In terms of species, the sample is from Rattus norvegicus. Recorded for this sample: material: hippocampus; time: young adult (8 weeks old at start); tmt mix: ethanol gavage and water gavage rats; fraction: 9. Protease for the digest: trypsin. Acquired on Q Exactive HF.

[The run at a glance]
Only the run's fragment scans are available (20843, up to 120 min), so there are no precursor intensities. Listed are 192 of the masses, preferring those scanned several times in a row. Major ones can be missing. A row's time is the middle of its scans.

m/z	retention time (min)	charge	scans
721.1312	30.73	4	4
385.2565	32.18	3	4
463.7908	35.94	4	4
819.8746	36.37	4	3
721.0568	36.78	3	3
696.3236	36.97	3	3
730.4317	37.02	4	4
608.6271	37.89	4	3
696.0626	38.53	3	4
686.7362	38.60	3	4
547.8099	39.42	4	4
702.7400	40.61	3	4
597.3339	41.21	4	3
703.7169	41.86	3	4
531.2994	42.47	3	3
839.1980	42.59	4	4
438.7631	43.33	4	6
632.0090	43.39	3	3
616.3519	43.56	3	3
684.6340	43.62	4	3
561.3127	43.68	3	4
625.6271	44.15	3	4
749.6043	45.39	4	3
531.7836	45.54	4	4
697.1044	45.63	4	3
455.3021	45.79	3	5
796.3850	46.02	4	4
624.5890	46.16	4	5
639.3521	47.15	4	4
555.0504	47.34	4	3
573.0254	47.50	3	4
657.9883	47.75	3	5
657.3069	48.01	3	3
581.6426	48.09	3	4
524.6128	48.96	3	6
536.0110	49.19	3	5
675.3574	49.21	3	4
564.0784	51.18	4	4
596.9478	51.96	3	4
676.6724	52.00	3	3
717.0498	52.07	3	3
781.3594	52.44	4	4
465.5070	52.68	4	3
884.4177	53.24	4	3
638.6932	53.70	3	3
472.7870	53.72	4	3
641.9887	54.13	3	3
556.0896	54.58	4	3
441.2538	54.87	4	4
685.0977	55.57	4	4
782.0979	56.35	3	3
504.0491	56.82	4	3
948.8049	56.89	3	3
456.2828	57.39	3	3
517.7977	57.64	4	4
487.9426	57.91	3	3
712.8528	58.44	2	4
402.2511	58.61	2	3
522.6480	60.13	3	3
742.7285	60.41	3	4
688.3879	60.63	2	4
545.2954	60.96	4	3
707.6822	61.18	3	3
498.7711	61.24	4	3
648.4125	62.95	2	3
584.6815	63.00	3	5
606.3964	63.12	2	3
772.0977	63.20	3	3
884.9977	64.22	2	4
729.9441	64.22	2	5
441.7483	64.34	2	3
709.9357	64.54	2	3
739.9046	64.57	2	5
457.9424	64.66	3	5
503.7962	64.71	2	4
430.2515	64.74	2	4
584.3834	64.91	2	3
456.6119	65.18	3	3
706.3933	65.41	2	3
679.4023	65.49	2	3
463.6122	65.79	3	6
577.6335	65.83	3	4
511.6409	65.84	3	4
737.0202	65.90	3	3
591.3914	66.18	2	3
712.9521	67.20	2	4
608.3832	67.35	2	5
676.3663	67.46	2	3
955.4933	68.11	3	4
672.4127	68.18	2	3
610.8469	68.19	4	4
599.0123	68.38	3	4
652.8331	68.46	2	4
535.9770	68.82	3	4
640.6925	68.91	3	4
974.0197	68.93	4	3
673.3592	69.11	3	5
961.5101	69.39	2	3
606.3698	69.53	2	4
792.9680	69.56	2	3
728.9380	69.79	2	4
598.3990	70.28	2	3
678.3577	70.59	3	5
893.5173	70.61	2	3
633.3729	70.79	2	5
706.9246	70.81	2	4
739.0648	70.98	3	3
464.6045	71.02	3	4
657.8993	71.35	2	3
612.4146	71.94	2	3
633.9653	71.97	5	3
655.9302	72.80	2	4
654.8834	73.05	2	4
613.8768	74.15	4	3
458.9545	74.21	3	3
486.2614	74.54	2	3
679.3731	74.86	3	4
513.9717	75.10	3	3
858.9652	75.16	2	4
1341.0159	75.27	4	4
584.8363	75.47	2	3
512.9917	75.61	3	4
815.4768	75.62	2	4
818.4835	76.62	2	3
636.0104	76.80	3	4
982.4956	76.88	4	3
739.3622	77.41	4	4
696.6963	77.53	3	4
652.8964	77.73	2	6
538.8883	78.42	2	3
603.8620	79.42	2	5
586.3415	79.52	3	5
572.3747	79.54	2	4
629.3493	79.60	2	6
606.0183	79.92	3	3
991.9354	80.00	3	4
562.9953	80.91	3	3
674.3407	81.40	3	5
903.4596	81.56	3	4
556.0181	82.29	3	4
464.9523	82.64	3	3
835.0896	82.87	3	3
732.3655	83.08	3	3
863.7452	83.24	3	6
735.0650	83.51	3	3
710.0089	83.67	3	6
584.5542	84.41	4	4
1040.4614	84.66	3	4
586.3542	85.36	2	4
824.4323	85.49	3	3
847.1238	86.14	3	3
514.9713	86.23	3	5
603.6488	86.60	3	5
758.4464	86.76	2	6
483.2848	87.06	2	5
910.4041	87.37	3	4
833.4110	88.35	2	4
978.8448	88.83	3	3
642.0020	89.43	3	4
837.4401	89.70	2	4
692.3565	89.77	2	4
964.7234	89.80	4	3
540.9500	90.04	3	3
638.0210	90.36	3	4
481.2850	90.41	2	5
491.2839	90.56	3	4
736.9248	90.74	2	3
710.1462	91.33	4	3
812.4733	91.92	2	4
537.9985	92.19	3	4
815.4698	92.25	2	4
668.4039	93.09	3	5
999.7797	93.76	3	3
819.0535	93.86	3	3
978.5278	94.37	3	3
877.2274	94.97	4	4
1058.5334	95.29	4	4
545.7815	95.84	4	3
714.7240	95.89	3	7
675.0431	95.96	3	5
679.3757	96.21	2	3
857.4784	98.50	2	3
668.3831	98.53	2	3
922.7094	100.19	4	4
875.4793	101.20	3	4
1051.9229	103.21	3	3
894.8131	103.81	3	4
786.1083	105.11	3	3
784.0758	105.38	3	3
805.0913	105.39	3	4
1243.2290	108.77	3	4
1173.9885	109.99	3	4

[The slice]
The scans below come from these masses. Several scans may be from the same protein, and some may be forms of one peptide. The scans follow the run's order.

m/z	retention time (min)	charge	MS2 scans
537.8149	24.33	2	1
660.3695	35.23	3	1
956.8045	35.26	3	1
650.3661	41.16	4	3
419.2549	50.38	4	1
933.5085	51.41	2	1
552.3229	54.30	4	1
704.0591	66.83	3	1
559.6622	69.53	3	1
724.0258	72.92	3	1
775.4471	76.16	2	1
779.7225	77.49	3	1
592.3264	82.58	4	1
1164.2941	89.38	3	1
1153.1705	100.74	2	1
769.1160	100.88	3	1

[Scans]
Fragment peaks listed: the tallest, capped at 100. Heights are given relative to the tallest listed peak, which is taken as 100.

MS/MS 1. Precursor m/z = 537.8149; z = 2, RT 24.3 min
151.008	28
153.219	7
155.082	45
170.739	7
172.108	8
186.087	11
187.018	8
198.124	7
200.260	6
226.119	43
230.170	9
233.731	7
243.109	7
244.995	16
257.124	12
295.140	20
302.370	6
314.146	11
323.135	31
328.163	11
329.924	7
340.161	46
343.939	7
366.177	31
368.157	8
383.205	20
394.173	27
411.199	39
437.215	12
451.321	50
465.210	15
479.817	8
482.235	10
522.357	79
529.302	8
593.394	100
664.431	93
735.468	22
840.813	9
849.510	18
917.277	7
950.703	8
Peak labels: no assignments
Assignment: unassigned

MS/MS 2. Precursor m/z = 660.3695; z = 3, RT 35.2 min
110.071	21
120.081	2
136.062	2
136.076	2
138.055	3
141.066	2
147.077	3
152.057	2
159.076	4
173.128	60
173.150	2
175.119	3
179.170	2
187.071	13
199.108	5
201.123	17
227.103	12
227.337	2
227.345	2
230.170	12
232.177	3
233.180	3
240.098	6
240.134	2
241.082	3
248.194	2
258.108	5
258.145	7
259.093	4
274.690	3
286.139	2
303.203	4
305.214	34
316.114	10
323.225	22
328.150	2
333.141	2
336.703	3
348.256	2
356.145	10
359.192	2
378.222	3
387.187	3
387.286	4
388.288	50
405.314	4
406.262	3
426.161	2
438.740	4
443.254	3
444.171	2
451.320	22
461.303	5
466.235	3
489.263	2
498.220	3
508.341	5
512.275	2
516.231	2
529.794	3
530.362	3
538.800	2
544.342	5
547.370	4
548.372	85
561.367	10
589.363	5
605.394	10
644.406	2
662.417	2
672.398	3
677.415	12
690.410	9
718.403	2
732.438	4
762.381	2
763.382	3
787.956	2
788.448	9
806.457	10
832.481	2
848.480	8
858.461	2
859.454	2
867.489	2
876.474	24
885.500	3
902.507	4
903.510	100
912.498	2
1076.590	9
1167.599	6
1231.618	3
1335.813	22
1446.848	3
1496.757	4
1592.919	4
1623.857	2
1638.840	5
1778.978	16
Peak labels: {"451.320": "y1 +K(tmtpro)", "548.372": "y2 +P", "274.690": "y2 2+", "677.415": "y3 +E", "806.457": "y4 +E", "903.510": "y5 +P", "1335.813": "y6 +K(tmtpro)", "732.438": "y7 2+ +Q", "1592.919": "y8 +E", "1778.978": "y10 +GE", "201.123": "b2 +TV", "258.145": "b3 +G", "387.187": "b4 +E", "516.231": "b5 +E", "1076.590": "b7 +QK(tmtpro)", "538.800": "b7 2+", "530.362": "y2-H2O", "788.448": "y4-H2O", "885.500": "y5-H2O", "443.254": "y5-H2O 2+", "1446.848": "y7-NH3", "787.956": "y8-H2O 2+", "240.134": "b3-H2O", "498.220": "b5-H2O", "529.794": "b7-H2O 2+", "173.128": "a2", "359.192": "a4", "159.076": "int GE-CO", "187.071": "int GE", "199.108": "int PE-CO", "227.103": "int PE", "240.098": "int EQ-H2O", "241.082": "int EE-H2O", "258.108": "int EQ", "259.093": "int EE", "286.139": "int VGE", "316.114": "int GEE", "356.145": "int PEE", "444.171": "int GEEQ", "561.367": "int QK(tmtpro)", "672.398": "int EQK(tmtpro)-H2O", "690.410": "int EQK(tmtpro)", "305.214": "tag ion"}
Assignment: TVGEEQK(tmtpro)PEEPK(tmtpro)
How sure: very high, 99%
From: A-kinase anchor protein 12 (Akap12, Q5QD51)

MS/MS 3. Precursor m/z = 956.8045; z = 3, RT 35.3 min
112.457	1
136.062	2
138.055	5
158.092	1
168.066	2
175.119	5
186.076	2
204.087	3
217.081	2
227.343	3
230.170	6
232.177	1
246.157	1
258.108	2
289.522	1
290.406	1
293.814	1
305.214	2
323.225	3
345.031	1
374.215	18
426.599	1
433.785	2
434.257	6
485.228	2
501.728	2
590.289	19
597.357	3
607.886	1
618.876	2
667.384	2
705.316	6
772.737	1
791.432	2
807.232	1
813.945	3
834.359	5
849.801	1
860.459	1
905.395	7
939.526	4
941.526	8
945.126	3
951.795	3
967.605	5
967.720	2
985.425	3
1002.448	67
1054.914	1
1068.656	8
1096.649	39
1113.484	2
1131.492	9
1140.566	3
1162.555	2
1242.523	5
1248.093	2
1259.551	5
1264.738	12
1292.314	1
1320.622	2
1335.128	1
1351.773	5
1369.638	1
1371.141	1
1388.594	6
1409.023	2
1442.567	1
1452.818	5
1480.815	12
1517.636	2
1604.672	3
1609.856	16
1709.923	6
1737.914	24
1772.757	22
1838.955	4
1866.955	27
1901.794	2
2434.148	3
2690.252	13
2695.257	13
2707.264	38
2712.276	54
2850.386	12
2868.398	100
Peak labels: {"175.119": "y1 +R", "246.157": "y2 +A", "374.215": "y3 +Q", "590.289": "y5 +TD", "705.316": "y6 +D", "834.359": "y7 +E", "905.395": "y8 +A", "1002.448": "y9 +P", "501.728": "y9 2+", "1131.492": "y10 +E", "1259.551": "y11 +Q", "1388.594": "y12 +E", "1517.636": "y13 +E", "1604.672": "y14 +S", "1772.757": "y16 +PA", "1901.794": "y17 +E", "434.257": "b1 +(tmtpro)-E", "433.785": "b2 2+ +K(tmtpro)", "967.605": "b3 +T", "1096.649": "b4 +E", "597.357": "b5 2+ +P", "1264.738": "b6 +A", "1351.773": "b7 +S", "1480.815": "b8 +E", "1609.856": "b9 +E", "1737.914": "b10 +Q", "1866.955": "b11 +E", "1248.093": "b17 2+", "158.092": "y1-NH3", "985.425": "y9-NH3", "1113.484": "y10-H2O", "1242.523": "y11-NH3", "667.384": "b7-H2O 2+", "860.459": "b10-H2O 2+", "1068.656": "a4", "1452.818": "a8", "1709.923": "a10", "1838.955": "a11", "2868.398": "parent", "217.081": "int SE", "258.108": "int EQ", "305.214": "tag ion"}
Assignment: (tmtpro)-EK(tmtpro)TEPASEEQEPAEDTDQAR
How sure: very high, 99%
From: A-kinase anchor protein 12 (Akap12, Q5QD51)

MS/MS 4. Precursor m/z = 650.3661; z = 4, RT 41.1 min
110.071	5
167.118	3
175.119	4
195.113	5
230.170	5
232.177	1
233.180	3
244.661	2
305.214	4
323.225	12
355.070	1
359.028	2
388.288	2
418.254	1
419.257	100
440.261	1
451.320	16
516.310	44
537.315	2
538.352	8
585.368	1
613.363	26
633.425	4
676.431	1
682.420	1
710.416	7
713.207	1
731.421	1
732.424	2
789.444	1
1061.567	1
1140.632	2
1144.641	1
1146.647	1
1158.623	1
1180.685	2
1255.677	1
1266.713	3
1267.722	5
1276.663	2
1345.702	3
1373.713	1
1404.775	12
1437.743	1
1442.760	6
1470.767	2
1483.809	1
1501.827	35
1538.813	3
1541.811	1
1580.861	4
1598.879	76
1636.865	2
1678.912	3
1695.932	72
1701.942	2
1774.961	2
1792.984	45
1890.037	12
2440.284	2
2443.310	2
Peak labels: {"451.320": "y1 +K(tmtpro)", "419.257": "y4 2+ +RTE", "516.310": "y6 2+ +PP", "613.363": "y8 2+ +PP", "710.416": "y10 2+ +PP", "1276.663": "b9", "1373.713": "b10 +P", "1470.767": "b11 +P", "305.214": "tag ion"}
Assignment: (tmtpro)-VEEEPPPPPPPPPPRTEK(tmtpro)
How sure: low, 50%
Runners-up: none of these (low, 50%)
From: ZNRD1 antisense RNA 1 (Znrd1as1, A0A8I6A0A7), if the peptide is right

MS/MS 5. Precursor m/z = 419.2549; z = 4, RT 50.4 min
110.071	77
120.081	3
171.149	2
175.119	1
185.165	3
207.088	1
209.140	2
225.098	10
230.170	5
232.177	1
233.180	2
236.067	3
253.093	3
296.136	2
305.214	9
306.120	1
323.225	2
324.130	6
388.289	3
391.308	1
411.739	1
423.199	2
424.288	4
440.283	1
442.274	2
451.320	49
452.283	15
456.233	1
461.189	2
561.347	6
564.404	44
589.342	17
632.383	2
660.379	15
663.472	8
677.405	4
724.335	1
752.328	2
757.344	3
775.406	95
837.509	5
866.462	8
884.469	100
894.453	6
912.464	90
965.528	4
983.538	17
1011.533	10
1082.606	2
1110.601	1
Peak labels: {"451.320": "y1 +K(tmtpro)", "564.404": "y2 +L", "663.472": "y3 +V", "452.283": "b1 +(tmtpro)-F", "589.342": "b2 +H", "660.379": "b3 +A", "775.406": "b4 +D", "912.464": "b5 +H", "1011.533": "b6 +V", "1110.601": "b7 +V", "894.453": "b5-H2O", "424.288": "a1", "561.347": "a2", "632.383": "a3", "884.469": "a5", "983.538": "a6", "1082.606": "a7", "225.098": "int DH-CO", "253.093": "int DH", "324.130": "int HAD", "423.199": "int ADHV", "461.189": "int HADH", "110.071": "imm H", "120.081": "imm F", "305.214": "tag ion"}
Assignment: (tmtpro)-FHADHVVLK(tmtpro)
How sure: very high, 99%
From: Alpha-catulin (Ctnnal1, D4A739)

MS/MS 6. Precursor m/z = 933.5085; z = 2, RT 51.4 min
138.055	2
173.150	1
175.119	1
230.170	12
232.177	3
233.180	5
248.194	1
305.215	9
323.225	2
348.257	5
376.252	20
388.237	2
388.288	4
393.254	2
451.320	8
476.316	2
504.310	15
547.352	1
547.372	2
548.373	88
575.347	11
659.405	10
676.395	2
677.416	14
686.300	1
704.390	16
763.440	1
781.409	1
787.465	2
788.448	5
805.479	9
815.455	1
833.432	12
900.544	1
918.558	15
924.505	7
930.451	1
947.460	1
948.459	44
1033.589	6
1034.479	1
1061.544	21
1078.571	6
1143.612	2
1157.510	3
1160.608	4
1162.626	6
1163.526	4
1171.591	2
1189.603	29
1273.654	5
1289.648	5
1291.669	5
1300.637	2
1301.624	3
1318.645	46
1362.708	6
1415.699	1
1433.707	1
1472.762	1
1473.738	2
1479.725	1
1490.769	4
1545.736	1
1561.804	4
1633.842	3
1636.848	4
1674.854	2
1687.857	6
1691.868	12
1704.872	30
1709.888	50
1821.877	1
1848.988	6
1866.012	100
Peak labels: {"451.320": "y1 +K(tmtpro)", "548.373": "y2 +P", "677.416": "y3 +E", "805.479": "y4 +Q", "918.558": "y5 +L", "1033.589": "y6 +D", "1162.626": "y7 +E", "1291.669": "y8 +E", "1362.708": "y9 +A", "1490.769": "y10 +Q", "376.252": "b1 +(tmtpro)-A", "504.310": "b2 +Q", "575.347": "b3 +A", "704.390": "b4 +E", "833.432": "b5 +E", "948.459": "b6 +D", "1061.544": "b7 +L", "1189.603": "b8 +Q", "1318.645": "b9 +E", "1415.699": "b10 +P", "659.405": "y3-H2O", "787.465": "y4-H2O", "788.448": "y4-NH3", "900.544": "y5-H2O", "1273.654": "y8-H2O", "1472.762": "y10-H2O", "1473.738": "y10-NH3", "930.451": "b6-H2O", "1171.591": "b8-H2O", "1300.637": "b9-H2O", "1301.624": "b9-NH3", "348.257": "a1", "476.316": "a2", "547.352": "a3", "676.395": "a4", "924.505": "parent-H2O 2+", "1866.012": "parent", "305.215": "tag ion"}
Assignment: (tmtpro)-AQAEEDLQEPK(tmtpro)
How sure: very high, 99%
From: A-kinase anchor protein 12 (Akap12, Q5QD51)

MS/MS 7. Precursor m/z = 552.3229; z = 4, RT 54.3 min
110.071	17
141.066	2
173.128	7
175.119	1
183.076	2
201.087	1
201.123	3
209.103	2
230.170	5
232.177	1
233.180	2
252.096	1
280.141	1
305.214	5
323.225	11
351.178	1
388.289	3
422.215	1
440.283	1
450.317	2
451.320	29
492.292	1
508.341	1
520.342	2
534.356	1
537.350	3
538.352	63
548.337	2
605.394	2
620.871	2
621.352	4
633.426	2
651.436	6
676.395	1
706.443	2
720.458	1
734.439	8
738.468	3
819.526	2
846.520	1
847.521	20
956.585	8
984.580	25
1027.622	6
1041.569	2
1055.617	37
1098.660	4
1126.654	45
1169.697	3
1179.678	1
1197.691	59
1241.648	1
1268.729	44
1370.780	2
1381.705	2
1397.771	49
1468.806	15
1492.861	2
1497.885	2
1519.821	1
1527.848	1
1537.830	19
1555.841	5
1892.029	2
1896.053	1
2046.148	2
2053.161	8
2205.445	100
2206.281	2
Peak labels: {"451.320": "y1 +K(tmtpro)", "538.352": "y2 +S", "651.436": "y3 +L", "738.468": "y4 +S", "621.352": "b3 +(tmtpro)-STQ", "734.439": "b4 +L", "847.521": "b5 +L", "984.580": "b6 +H", "1055.617": "b7 +A", "1126.654": "b8 +A", "1197.691": "b9 +A", "1268.729": "b10 +A", "1397.771": "b11 +E", "1468.806": "b12 +A", "1555.841": "b13 +S", "520.342": "y2-H2O", "633.426": "y3-H2O", "720.458": "y4-H2O", "1179.678": "b9-H2O", "1537.830": "b13-H2O", "706.443": "a4", "819.526": "a5", "956.585": "a6", "1027.622": "a7", "1098.660": "a8", "1169.697": "a9", "1527.848": "a13", "2206.281": "parent", "173.128": "int SL-CO", "183.076": "int AE-H2O", "201.087": "int AE", "201.123": "int SL", "209.103": "int HA", "280.141": "int HAA", "351.178": "int HAAA", "492.292": "int QLLH", "110.071": "imm H", "305.214": "tag ion"}
Assignment: (tmtpro)-STQLLHAAAAEASLSK(tmtpro)
How sure: very high, 99%
From: AP2-associated protein kinase 1 (Aak1, P0C1X8)

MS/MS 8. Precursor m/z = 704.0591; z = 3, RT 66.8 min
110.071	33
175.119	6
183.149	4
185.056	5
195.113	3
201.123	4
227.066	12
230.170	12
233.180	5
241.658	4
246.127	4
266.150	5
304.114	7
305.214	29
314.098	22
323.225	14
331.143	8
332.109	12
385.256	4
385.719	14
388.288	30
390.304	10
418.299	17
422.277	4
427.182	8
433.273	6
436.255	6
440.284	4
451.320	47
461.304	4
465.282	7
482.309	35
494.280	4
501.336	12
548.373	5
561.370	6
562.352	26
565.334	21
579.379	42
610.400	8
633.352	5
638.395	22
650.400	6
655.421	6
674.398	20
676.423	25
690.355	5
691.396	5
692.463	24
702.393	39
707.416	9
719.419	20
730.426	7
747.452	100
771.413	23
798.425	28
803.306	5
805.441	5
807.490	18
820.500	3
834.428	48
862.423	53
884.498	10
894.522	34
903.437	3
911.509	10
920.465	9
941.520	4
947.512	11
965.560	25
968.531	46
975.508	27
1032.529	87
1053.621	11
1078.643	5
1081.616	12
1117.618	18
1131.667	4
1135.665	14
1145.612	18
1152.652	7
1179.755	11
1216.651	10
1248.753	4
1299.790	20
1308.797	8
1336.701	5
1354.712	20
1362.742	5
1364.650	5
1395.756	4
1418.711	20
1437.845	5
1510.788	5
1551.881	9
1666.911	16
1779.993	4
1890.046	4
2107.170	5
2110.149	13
Peak labels: {"451.320": "y1 +K(tmtpro)", "579.379": "y2 +Q", "692.463": "y3 +I", "807.490": "y4 +D", "894.522": "y5 +S", "965.560": "y6 +A", "1078.643": "y7 +L", "1135.665": "y8 +G", "1248.753": "y9 +L", "418.299": "b1 +(tmtpro)-I", "565.334": "b2 +M(ox)", "702.393": "b3 +H", "862.423": "b4 +C(cam)", "975.508": "b5 +L", "1032.529": "b6 +G", "1145.612": "b7 +L", "1216.651": "b8 +A", "1418.711": "b10 +SD", "561.370": "y2-H2O", "562.352": "y2-NH3", "501.336": "b2-CH4SO", "638.395": "b3-CH4SO", "798.425": "b4-CH4SO", "911.509": "b5-CH4SO", "968.531": "b6-CH4SO", "1081.616": "b7-CH4SO", "1152.652": "b8-CH4SO", "1354.712": "b10-CH4SO", "390.304": "a1", "674.398": "a3", "834.428": "a4", "947.512": "a5", "1117.618": "a7", "331.143": "int C(cam)LG", "110.071": "imm H", "305.214": "tag ion"}
Assignment: (tmtpro)-IM(ox)HC(cam)LGLASDIQK(tmtpro)
How sure: very high, 99%
From: Biliverdin reductase A (Blvra, P46844)

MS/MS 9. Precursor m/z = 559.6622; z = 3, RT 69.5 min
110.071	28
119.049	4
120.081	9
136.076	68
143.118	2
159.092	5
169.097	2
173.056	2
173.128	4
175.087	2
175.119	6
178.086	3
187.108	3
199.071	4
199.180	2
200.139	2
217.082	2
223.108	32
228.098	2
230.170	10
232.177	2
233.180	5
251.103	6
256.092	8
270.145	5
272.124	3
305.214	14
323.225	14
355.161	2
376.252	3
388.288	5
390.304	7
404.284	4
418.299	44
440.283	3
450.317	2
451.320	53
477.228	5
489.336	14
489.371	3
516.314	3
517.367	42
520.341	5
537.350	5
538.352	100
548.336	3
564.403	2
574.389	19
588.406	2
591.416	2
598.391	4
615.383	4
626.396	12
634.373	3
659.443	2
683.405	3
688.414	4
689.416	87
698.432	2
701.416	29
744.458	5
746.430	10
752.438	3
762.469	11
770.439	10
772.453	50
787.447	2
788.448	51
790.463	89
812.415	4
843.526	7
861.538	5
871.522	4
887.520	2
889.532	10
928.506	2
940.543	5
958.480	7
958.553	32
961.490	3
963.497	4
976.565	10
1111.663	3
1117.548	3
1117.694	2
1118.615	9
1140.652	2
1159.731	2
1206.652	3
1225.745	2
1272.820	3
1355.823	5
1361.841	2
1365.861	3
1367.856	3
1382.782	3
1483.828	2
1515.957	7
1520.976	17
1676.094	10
Peak labels: {"451.320": "y1 +K(tmtpro)", "538.352": "y2 +S", "701.416": "y3 +Y", "788.448": "y4 +S", "887.520": "y5 +V", "418.299": "b1 +(tmtpro)-L", "517.367": "b2 +V", "574.389": "b3 +G", "689.416": "b4 +D", "790.463": "b5 +T", "889.532": "b6 +V", "976.565": "b7 +S", "520.341": "y2-H2O", "683.405": "y3-H2O", "770.439": "y4-H2O", "772.453": "b5-H2O", "871.522": "b6-H2O", "958.553": "b7-H2O", "390.304": "a1", "489.371": "a2", "762.469": "a5", "861.538": "a6", "169.097": "int VS-H2O", "173.056": "int GD", "187.108": "int VS", "199.071": "int DT-H2O", "217.082": "int DT", "223.108": "int SY-CO", "251.103": "int SY", "272.124": "int VGD", "136.076": "imm Y", "305.214": "tag ion"}
Assignment: (tmtpro)-LVGDTVSYSK(tmtpro)
How sure: very high, 99%
From: Sodium-dependent phosphate transporter 2 (Slc20a2, Q63488)

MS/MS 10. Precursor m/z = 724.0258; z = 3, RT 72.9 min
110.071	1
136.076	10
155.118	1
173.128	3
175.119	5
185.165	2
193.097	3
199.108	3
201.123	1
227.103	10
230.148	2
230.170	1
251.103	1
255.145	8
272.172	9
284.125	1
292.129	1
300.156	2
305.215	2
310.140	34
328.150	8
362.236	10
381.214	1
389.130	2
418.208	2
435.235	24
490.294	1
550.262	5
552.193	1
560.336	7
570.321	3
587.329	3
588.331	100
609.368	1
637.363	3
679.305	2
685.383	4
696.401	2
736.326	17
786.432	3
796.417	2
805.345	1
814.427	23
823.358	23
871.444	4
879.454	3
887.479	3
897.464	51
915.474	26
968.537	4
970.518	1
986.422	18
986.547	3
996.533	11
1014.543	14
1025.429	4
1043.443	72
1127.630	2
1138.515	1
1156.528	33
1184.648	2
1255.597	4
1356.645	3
Peak labels: {"175.119": "y1 +R", "272.172": "y2 +P", "435.235": "y3 +Y", "550.262": "y4 +D", "679.305": "y5 +E", "736.326": "y6 +G", "823.358": "y7 +S", "986.422": "y8 +Y", "1043.443": "y9 +G", "1156.528": "y10 +I", "1255.597": "y11 +V", "1356.645": "y12 +T", "362.236": "b1 +(tmtpro)-G", "588.331": "b3 +PE", "685.383": "b4 +P", "814.427": "b5 +E", "915.474": "b6 +T", "1014.543": "b7 +V", "1127.630": "b8 +I", "1184.648": "b9 +G", "255.145": "y2-NH3", "418.208": "y3-NH3", "805.345": "y7-H2O", "1025.429": "y9-H2O", "1138.515": "y10-H2O", "570.321": "b3-H2O", "796.417": "b5-H2O", "897.464": "b6-H2O", "996.533": "b7-H2O", "560.336": "a3", "786.432": "a5", "887.479": "a6", "986.547": "a7", "173.128": "int TV-CO", "199.108": "int PE-CO", "201.123": "int TV", "227.103": "int PE", "251.103": "int YS", "310.140": "int PET-H2O", "328.150": "int PET", "389.130": "int SGED", "136.076": "imm Y", "305.215": "tag ion"}
Assignment: (tmtpro)-GPEPETVIGYSGEDYPR
How sure: very high, 99%
From: a variant or close relative of Neurofascin (Nfasc, P97685)

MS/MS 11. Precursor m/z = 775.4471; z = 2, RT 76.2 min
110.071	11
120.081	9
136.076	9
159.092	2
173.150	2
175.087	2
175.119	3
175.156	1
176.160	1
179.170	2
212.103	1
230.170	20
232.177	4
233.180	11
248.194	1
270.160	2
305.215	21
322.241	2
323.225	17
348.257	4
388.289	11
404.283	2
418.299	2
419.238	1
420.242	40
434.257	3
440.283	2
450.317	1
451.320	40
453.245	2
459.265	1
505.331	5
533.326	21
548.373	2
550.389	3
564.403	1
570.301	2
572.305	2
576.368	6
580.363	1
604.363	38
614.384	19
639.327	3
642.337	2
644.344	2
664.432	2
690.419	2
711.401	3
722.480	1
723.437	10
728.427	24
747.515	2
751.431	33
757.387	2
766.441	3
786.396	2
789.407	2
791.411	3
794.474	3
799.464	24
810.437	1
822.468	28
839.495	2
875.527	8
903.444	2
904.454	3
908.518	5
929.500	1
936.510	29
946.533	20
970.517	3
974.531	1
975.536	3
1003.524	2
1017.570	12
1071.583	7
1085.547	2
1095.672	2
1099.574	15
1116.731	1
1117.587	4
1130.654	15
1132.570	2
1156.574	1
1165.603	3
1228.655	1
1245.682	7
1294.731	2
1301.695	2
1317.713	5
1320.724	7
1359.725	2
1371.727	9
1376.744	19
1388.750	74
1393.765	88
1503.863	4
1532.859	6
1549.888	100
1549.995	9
Peak labels: {"451.320": "y1 +K(tmtpro)", "614.384": "y2 +Y", "728.427": "y3 +N", "799.464": "y4 +A", "946.533": "y5 +F", "1017.570": "y6 +A", "1130.654": "y7 +L", "420.242": "b1 +(tmtpro)-D", "533.326": "b2 +L", "604.363": "b3 +A", "751.431": "b4 +F", "822.468": "b5 +A", "936.510": "b6 +N", "1099.574": "b7 +Y", "711.401": "y3-NH3", "929.500": "y5-NH3", "505.331": "a2", "576.368": "a3", "723.437": "a4", "794.474": "a5", "908.518": "a6", "1071.583": "a7", "766.441": "parent-H2O 2+", "1549.888": "parent", "120.081": "imm F", "136.076": "imm Y", "305.215": "tag ion"}
Assignment: (tmtpro)-DLAFANYK(tmtpro)
How sure: very high, 99%
From: Conserved oligomeric Golgi complex subunit 8 (Cog8, A6IYY8)

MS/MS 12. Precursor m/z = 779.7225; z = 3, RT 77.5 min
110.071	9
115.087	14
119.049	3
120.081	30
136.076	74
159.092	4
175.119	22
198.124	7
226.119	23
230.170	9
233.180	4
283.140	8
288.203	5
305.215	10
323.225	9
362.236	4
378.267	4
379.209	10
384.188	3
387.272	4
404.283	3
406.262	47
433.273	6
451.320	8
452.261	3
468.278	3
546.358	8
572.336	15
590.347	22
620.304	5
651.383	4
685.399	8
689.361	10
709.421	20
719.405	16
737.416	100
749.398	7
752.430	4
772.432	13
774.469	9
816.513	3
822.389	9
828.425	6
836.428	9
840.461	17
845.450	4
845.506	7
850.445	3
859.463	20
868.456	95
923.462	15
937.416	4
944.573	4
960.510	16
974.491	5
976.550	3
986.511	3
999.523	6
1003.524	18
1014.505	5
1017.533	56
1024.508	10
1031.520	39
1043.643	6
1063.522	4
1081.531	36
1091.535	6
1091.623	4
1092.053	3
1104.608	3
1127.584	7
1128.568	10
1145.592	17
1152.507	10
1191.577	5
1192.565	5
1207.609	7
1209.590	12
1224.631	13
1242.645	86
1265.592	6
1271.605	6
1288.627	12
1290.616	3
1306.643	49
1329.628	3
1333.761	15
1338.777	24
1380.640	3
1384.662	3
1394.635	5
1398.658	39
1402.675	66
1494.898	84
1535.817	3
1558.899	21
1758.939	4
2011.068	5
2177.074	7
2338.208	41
Peak labels: {"175.119": "y1 +R", "288.203": "y2 +L", "387.272": "y3 +V", "749.398": "y6 +SQM(ox)", "836.428": "y7 +S", "923.462": "y8 +S", "1024.508": "y9 +T", "1081.531": "y10 +G", "1209.590": "y11 +Q", "1306.643": "y12 +P", "406.262": "b1 +(tmtpro)-T", "590.347": "b3 +PS", "737.416": "b4 +F", "868.456": "b5 +M", "1031.520": "b6 +Y", "1128.568": "b7 +P", "685.399": "y6-CH4SO", "772.432": "y7-CH4SO", "859.463": "y8-CH4SO", "960.510": "y9-CH4SO", "1017.533": "y10-CH4SO", "1063.522": "y10-H2O", "1145.592": "y11-CH4SO", "1191.577": "y11-H2O", "1192.565": "y11-NH3", "1242.645": "y12-CH4SO", "1288.627": "y12-H2O", "572.336": "b3-H2O", "719.405": "b4-H2O", "850.445": "b5-H2O", "378.267": "a1", "709.421": "a4", "840.461": "a5", "1003.524": "a6", "198.124": "int PQ-CO", "226.119": "int PQ", "283.140": "int PQG", "384.188": "int PQGT", "120.081": "imm F", "136.076": "imm Y", "305.215": "tag ion"}
Assignment: (tmtpro)-TPSFMYPQGTSSSQM(ox)VLR
How sure: very high, 99%
From: Neurofascin (Nfasc, P97685)

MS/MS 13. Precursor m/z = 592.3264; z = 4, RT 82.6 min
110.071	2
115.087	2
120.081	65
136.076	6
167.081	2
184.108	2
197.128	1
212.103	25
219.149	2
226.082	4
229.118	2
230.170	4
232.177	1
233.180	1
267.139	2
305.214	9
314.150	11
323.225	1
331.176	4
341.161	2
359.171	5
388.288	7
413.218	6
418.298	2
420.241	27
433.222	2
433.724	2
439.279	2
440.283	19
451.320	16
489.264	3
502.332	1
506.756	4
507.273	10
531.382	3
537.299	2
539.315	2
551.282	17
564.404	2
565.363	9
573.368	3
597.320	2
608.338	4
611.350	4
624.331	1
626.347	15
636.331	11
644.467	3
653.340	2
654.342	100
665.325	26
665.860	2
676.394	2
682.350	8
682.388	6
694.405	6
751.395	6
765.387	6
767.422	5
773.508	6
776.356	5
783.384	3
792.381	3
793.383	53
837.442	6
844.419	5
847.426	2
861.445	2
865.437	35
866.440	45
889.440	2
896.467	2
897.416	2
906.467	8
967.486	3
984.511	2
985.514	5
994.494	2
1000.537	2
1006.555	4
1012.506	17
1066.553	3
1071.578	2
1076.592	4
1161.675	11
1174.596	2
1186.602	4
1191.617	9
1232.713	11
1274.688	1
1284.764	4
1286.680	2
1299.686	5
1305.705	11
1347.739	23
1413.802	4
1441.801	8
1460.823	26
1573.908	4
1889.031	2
Peak labels: no assignments
Assignment: no reliable match

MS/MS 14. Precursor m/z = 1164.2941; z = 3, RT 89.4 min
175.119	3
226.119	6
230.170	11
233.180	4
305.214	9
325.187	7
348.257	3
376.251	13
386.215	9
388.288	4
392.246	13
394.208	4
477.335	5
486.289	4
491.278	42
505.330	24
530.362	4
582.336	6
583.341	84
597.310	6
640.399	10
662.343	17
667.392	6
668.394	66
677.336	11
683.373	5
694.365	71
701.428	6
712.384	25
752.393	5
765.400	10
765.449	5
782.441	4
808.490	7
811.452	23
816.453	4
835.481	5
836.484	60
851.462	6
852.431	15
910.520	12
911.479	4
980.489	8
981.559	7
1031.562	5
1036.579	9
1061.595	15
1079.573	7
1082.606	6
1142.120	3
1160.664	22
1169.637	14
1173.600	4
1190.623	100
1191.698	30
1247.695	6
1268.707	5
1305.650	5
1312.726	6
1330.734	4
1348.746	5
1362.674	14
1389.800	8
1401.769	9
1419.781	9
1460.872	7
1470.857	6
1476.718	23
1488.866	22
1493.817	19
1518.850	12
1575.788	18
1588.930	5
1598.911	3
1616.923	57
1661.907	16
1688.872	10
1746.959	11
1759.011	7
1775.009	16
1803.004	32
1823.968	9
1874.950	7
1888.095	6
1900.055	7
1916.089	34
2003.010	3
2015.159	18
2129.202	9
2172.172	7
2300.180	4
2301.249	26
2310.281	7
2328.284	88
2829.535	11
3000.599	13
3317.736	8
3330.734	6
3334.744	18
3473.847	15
Peak labels: {"175.119": "y1 +R", "386.215": "y3 +PN", "597.310": "y5 +PN", "694.365": "y6 +P", "765.400": "y7 +A", "852.431": "y8 +S", "980.489": "y9 +Q", "1190.623": "y11 +PL", "1305.650": "y12 +D", "1362.674": "y13 +G", "1476.718": "y14 +N", "1575.788": "y15 +V", "1688.872": "y16 +L", "1874.950": "y17 +W", "2003.010": "y18 +Q", "2300.180": "y21 +PTV", "2829.535": "y23 +PK(tmtpro)", "3000.599": "y25 +GN", "376.251": "b1 +(tmtpro)-A", "491.278": "b2 +N(deam)", "662.343": "b4 +GN", "1191.698": "b6 +PK(tmtpro)", "1389.800": "b8 +PT", "1488.866": "b9 +V", "1616.923": "b10 +Q", "1803.004": "b11 +W", "1916.089": "b12 +L", "2015.159": "b13 +V", "2129.202": "b14 +N", "2301.249": "b16 +GD", "677.336": "y6-NH3", "1173.600": "y11-NH3", "1470.857": "b9-H2O", "1598.911": "b10-H2O", "1142.120": "b16-H2O 2+", "348.257": "a1", "1460.872": "a9", "1588.930": "a10", "1775.009": "a11", "1888.095": "a12", "530.362": "int PK(tmtpro)", "701.428": "int GNPK(tmtpro)", "305.214": "tag ion"}
Assignment: (tmtpro)-AN(deam)GNPK(tmtpro)PTVQWLVNGDPLQSAPPNPNR
How sure: very high, 99%
From: Neurofascin (Nfasc, P97685)

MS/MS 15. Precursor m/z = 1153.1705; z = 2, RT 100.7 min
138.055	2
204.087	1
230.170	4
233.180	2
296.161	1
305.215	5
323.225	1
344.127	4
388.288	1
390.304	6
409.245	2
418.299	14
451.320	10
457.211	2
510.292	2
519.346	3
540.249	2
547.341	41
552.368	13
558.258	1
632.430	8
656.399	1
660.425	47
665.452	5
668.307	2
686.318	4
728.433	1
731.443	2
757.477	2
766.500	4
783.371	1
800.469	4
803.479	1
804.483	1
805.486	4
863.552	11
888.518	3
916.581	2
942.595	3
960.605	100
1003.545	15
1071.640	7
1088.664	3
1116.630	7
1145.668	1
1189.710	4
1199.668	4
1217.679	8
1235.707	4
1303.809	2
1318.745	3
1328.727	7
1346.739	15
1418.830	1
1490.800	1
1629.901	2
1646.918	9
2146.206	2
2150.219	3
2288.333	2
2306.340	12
Peak labels: {"451.320": "y1 +K(tmtpro)", "552.368": "y2 +T", "665.452": "y3 +I", "766.500": "y4 +T", "863.552": "y5 +P", "960.605": "y6 +P", "1088.664": "y7 +Q", "1189.710": "y8 +T", "418.299": "b1 +(tmtpro)-I", "547.341": "b2 +E", "660.425": "b3 +I", "757.477": "b4 +P", "888.518": "b5 +M", "1003.545": "b6 +D", "1116.630": "b7 +L", "1217.679": "b8 +T", "942.595": "y6-H2O", "1071.640": "y7-NH3", "1199.668": "b8-H2O", "390.304": "a1", "519.346": "a2", "632.430": "a3", "296.161": "int PPT", "344.127": "int PMD", "409.245": "int PPTI", "457.211": "int IPMD", "510.292": "int PPTIT", "558.258": "int PMDLT", "686.318": "int PMDLTQ", "305.215": "tag ion"}
Assignment: (tmtpro)-IEIPMDLTQPPTITK(tmtpro)
How sure: very high, 99%
From: a variant or close relative of Neurofascin (Nfasc, P97685)

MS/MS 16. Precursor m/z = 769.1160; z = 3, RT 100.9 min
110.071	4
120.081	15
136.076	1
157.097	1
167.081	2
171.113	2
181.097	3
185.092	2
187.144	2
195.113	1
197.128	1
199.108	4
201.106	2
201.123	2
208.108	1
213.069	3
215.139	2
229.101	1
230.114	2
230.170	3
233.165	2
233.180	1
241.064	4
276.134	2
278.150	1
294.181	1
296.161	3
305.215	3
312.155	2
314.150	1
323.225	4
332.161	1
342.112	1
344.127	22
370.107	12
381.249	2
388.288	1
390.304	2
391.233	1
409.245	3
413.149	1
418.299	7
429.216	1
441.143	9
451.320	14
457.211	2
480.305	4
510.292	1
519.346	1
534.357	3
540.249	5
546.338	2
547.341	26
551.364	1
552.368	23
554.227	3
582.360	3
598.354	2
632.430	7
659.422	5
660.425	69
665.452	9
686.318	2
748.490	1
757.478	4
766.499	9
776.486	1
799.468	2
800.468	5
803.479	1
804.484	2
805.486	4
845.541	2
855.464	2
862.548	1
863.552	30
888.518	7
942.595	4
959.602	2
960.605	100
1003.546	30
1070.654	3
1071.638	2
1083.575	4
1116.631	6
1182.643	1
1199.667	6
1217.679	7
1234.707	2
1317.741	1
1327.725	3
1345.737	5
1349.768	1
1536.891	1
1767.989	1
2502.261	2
Same neutral mass as scan 15, at another charge and at about the same time. Recurring here: scan 15's b7, b8, y1, y2, y3, y4, y5 and y6.
Peak labels: {"451.320": "y1 +K(tmtpro)", "552.368": "y2 +T", "665.452": "y3 +I", "766.499": "y4 +T", "863.552": "y5 +P", "960.605": "y6 +P", "418.299": "b1 +(tmtpro)-I", "547.341": "b2 +E", "660.425": "b3 +I", "757.478": "b4 +P", "888.518": "b5 +M", "1003.546": "b6 +D", "1116.631": "b7 +L", "1217.679": "b8 +T", "1345.737": "b9 +Q", "534.357": "y2-H2O", "748.490": "y4-H2O", "845.541": "y5-H2O", "942.595": "y6-H2O", "1070.654": "y7-H2O", "1071.638": "y7-NH3", "1199.667": "b8-H2O", "1327.725": "b9-H2O", "390.304": "a1", "519.346": "a2", "632.430": "a3", "1317.741": "a9", "171.113": "int PT-CO", "181.097": "int PT-H2O", "187.144": "int LT-CO", "195.113": "int PP", "197.128": "int LT-H2O", "199.108": "int PT", "201.106": "int PM-CO", "215.139": "int LT", "229.101": "int PM", "230.114": "int TQ", "278.150": "int PPT-H2O", "296.161": "int PPT", "344.127": "int PMD", "409.245": "int PPTI", "457.211": "int IPMD", "510.292": "int PPTIT", "686.318": "int PMDLTQ", "305.215": "tag ion"}
Assignment: (tmtpro)-IEIPMDLTQPPTITK(tmtpro)
How sure: very high, 99%
From: a variant or close relative of Neurofascin (Nfasc, P97685)

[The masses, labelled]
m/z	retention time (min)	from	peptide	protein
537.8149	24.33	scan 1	unknown	-
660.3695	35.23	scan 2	TVGEEQK(tmtpro)PEEPK(tmtpro)	Akap12
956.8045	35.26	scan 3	(tmtpro)-EK(tmtpro)TEPASEEQEPAEDTDQAR	Akap12
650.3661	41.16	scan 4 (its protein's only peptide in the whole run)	(tmtpro)-VEEEPPPPPPPPPPRTEK(tmtpro) (uncertain)	Znrd1as1, if the peptide is right (rests on one peptide)
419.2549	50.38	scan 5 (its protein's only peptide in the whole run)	(tmtpro)-FHADHVVLK(tmtpro)	Ctnnal1 (rests on one peptide)
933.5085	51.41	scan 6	(tmtpro)-AQAEEDLQEPK(tmtpro)	Akap12
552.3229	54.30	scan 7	(tmtpro)-STQLLHAAAAEASLSK(tmtpro)	Aak1
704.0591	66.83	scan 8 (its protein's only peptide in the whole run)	(tmtpro)-IM(ox)HC(cam)LGLASDIQK(tmtpro)	Blvra (rests on one peptide)
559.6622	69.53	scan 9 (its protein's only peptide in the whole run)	(tmtpro)-LVGDTVSYSK(tmtpro)	Slc20a2 (rests on one peptide)
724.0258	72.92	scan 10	(tmtpro)-GPEPETVIGYSGEDYPR	a variant or close relative of Nfasc
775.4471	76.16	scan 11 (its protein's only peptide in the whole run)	(tmtpro)-DLAFANYK(tmtpro)	Cog8 (rests on one peptide)
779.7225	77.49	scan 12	(tmtpro)-TPSFMYPQGTSSSQM(ox)VLR	Nfasc
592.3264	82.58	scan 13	unknown	-
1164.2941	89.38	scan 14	(tmtpro)-AN(deam)GNPK(tmtpro)PTVQWLVNGDPLQSAPPNPNR	Nfasc
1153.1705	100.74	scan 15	(tmtpro)-IEIPMDLTQPPTITK(tmtpro)	a variant or close relative of Nfasc
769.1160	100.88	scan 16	(tmtpro)-IEIPMDLTQPPTITK(tmtpro)	a variant or close relative of Nfasc

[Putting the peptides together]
- Scans 2, 3 and 6: 3 peptides of A-kinase anchor protein 12 (Akap12, Q5QD51). These scans cover residues 329-348, 646-657 and 1671-1681 of its 1687 residues.
- Scans 10, 12, 14, 15 and 16: 4 peptides of Neurofascin (Nfasc, P97685) or of its close relatives.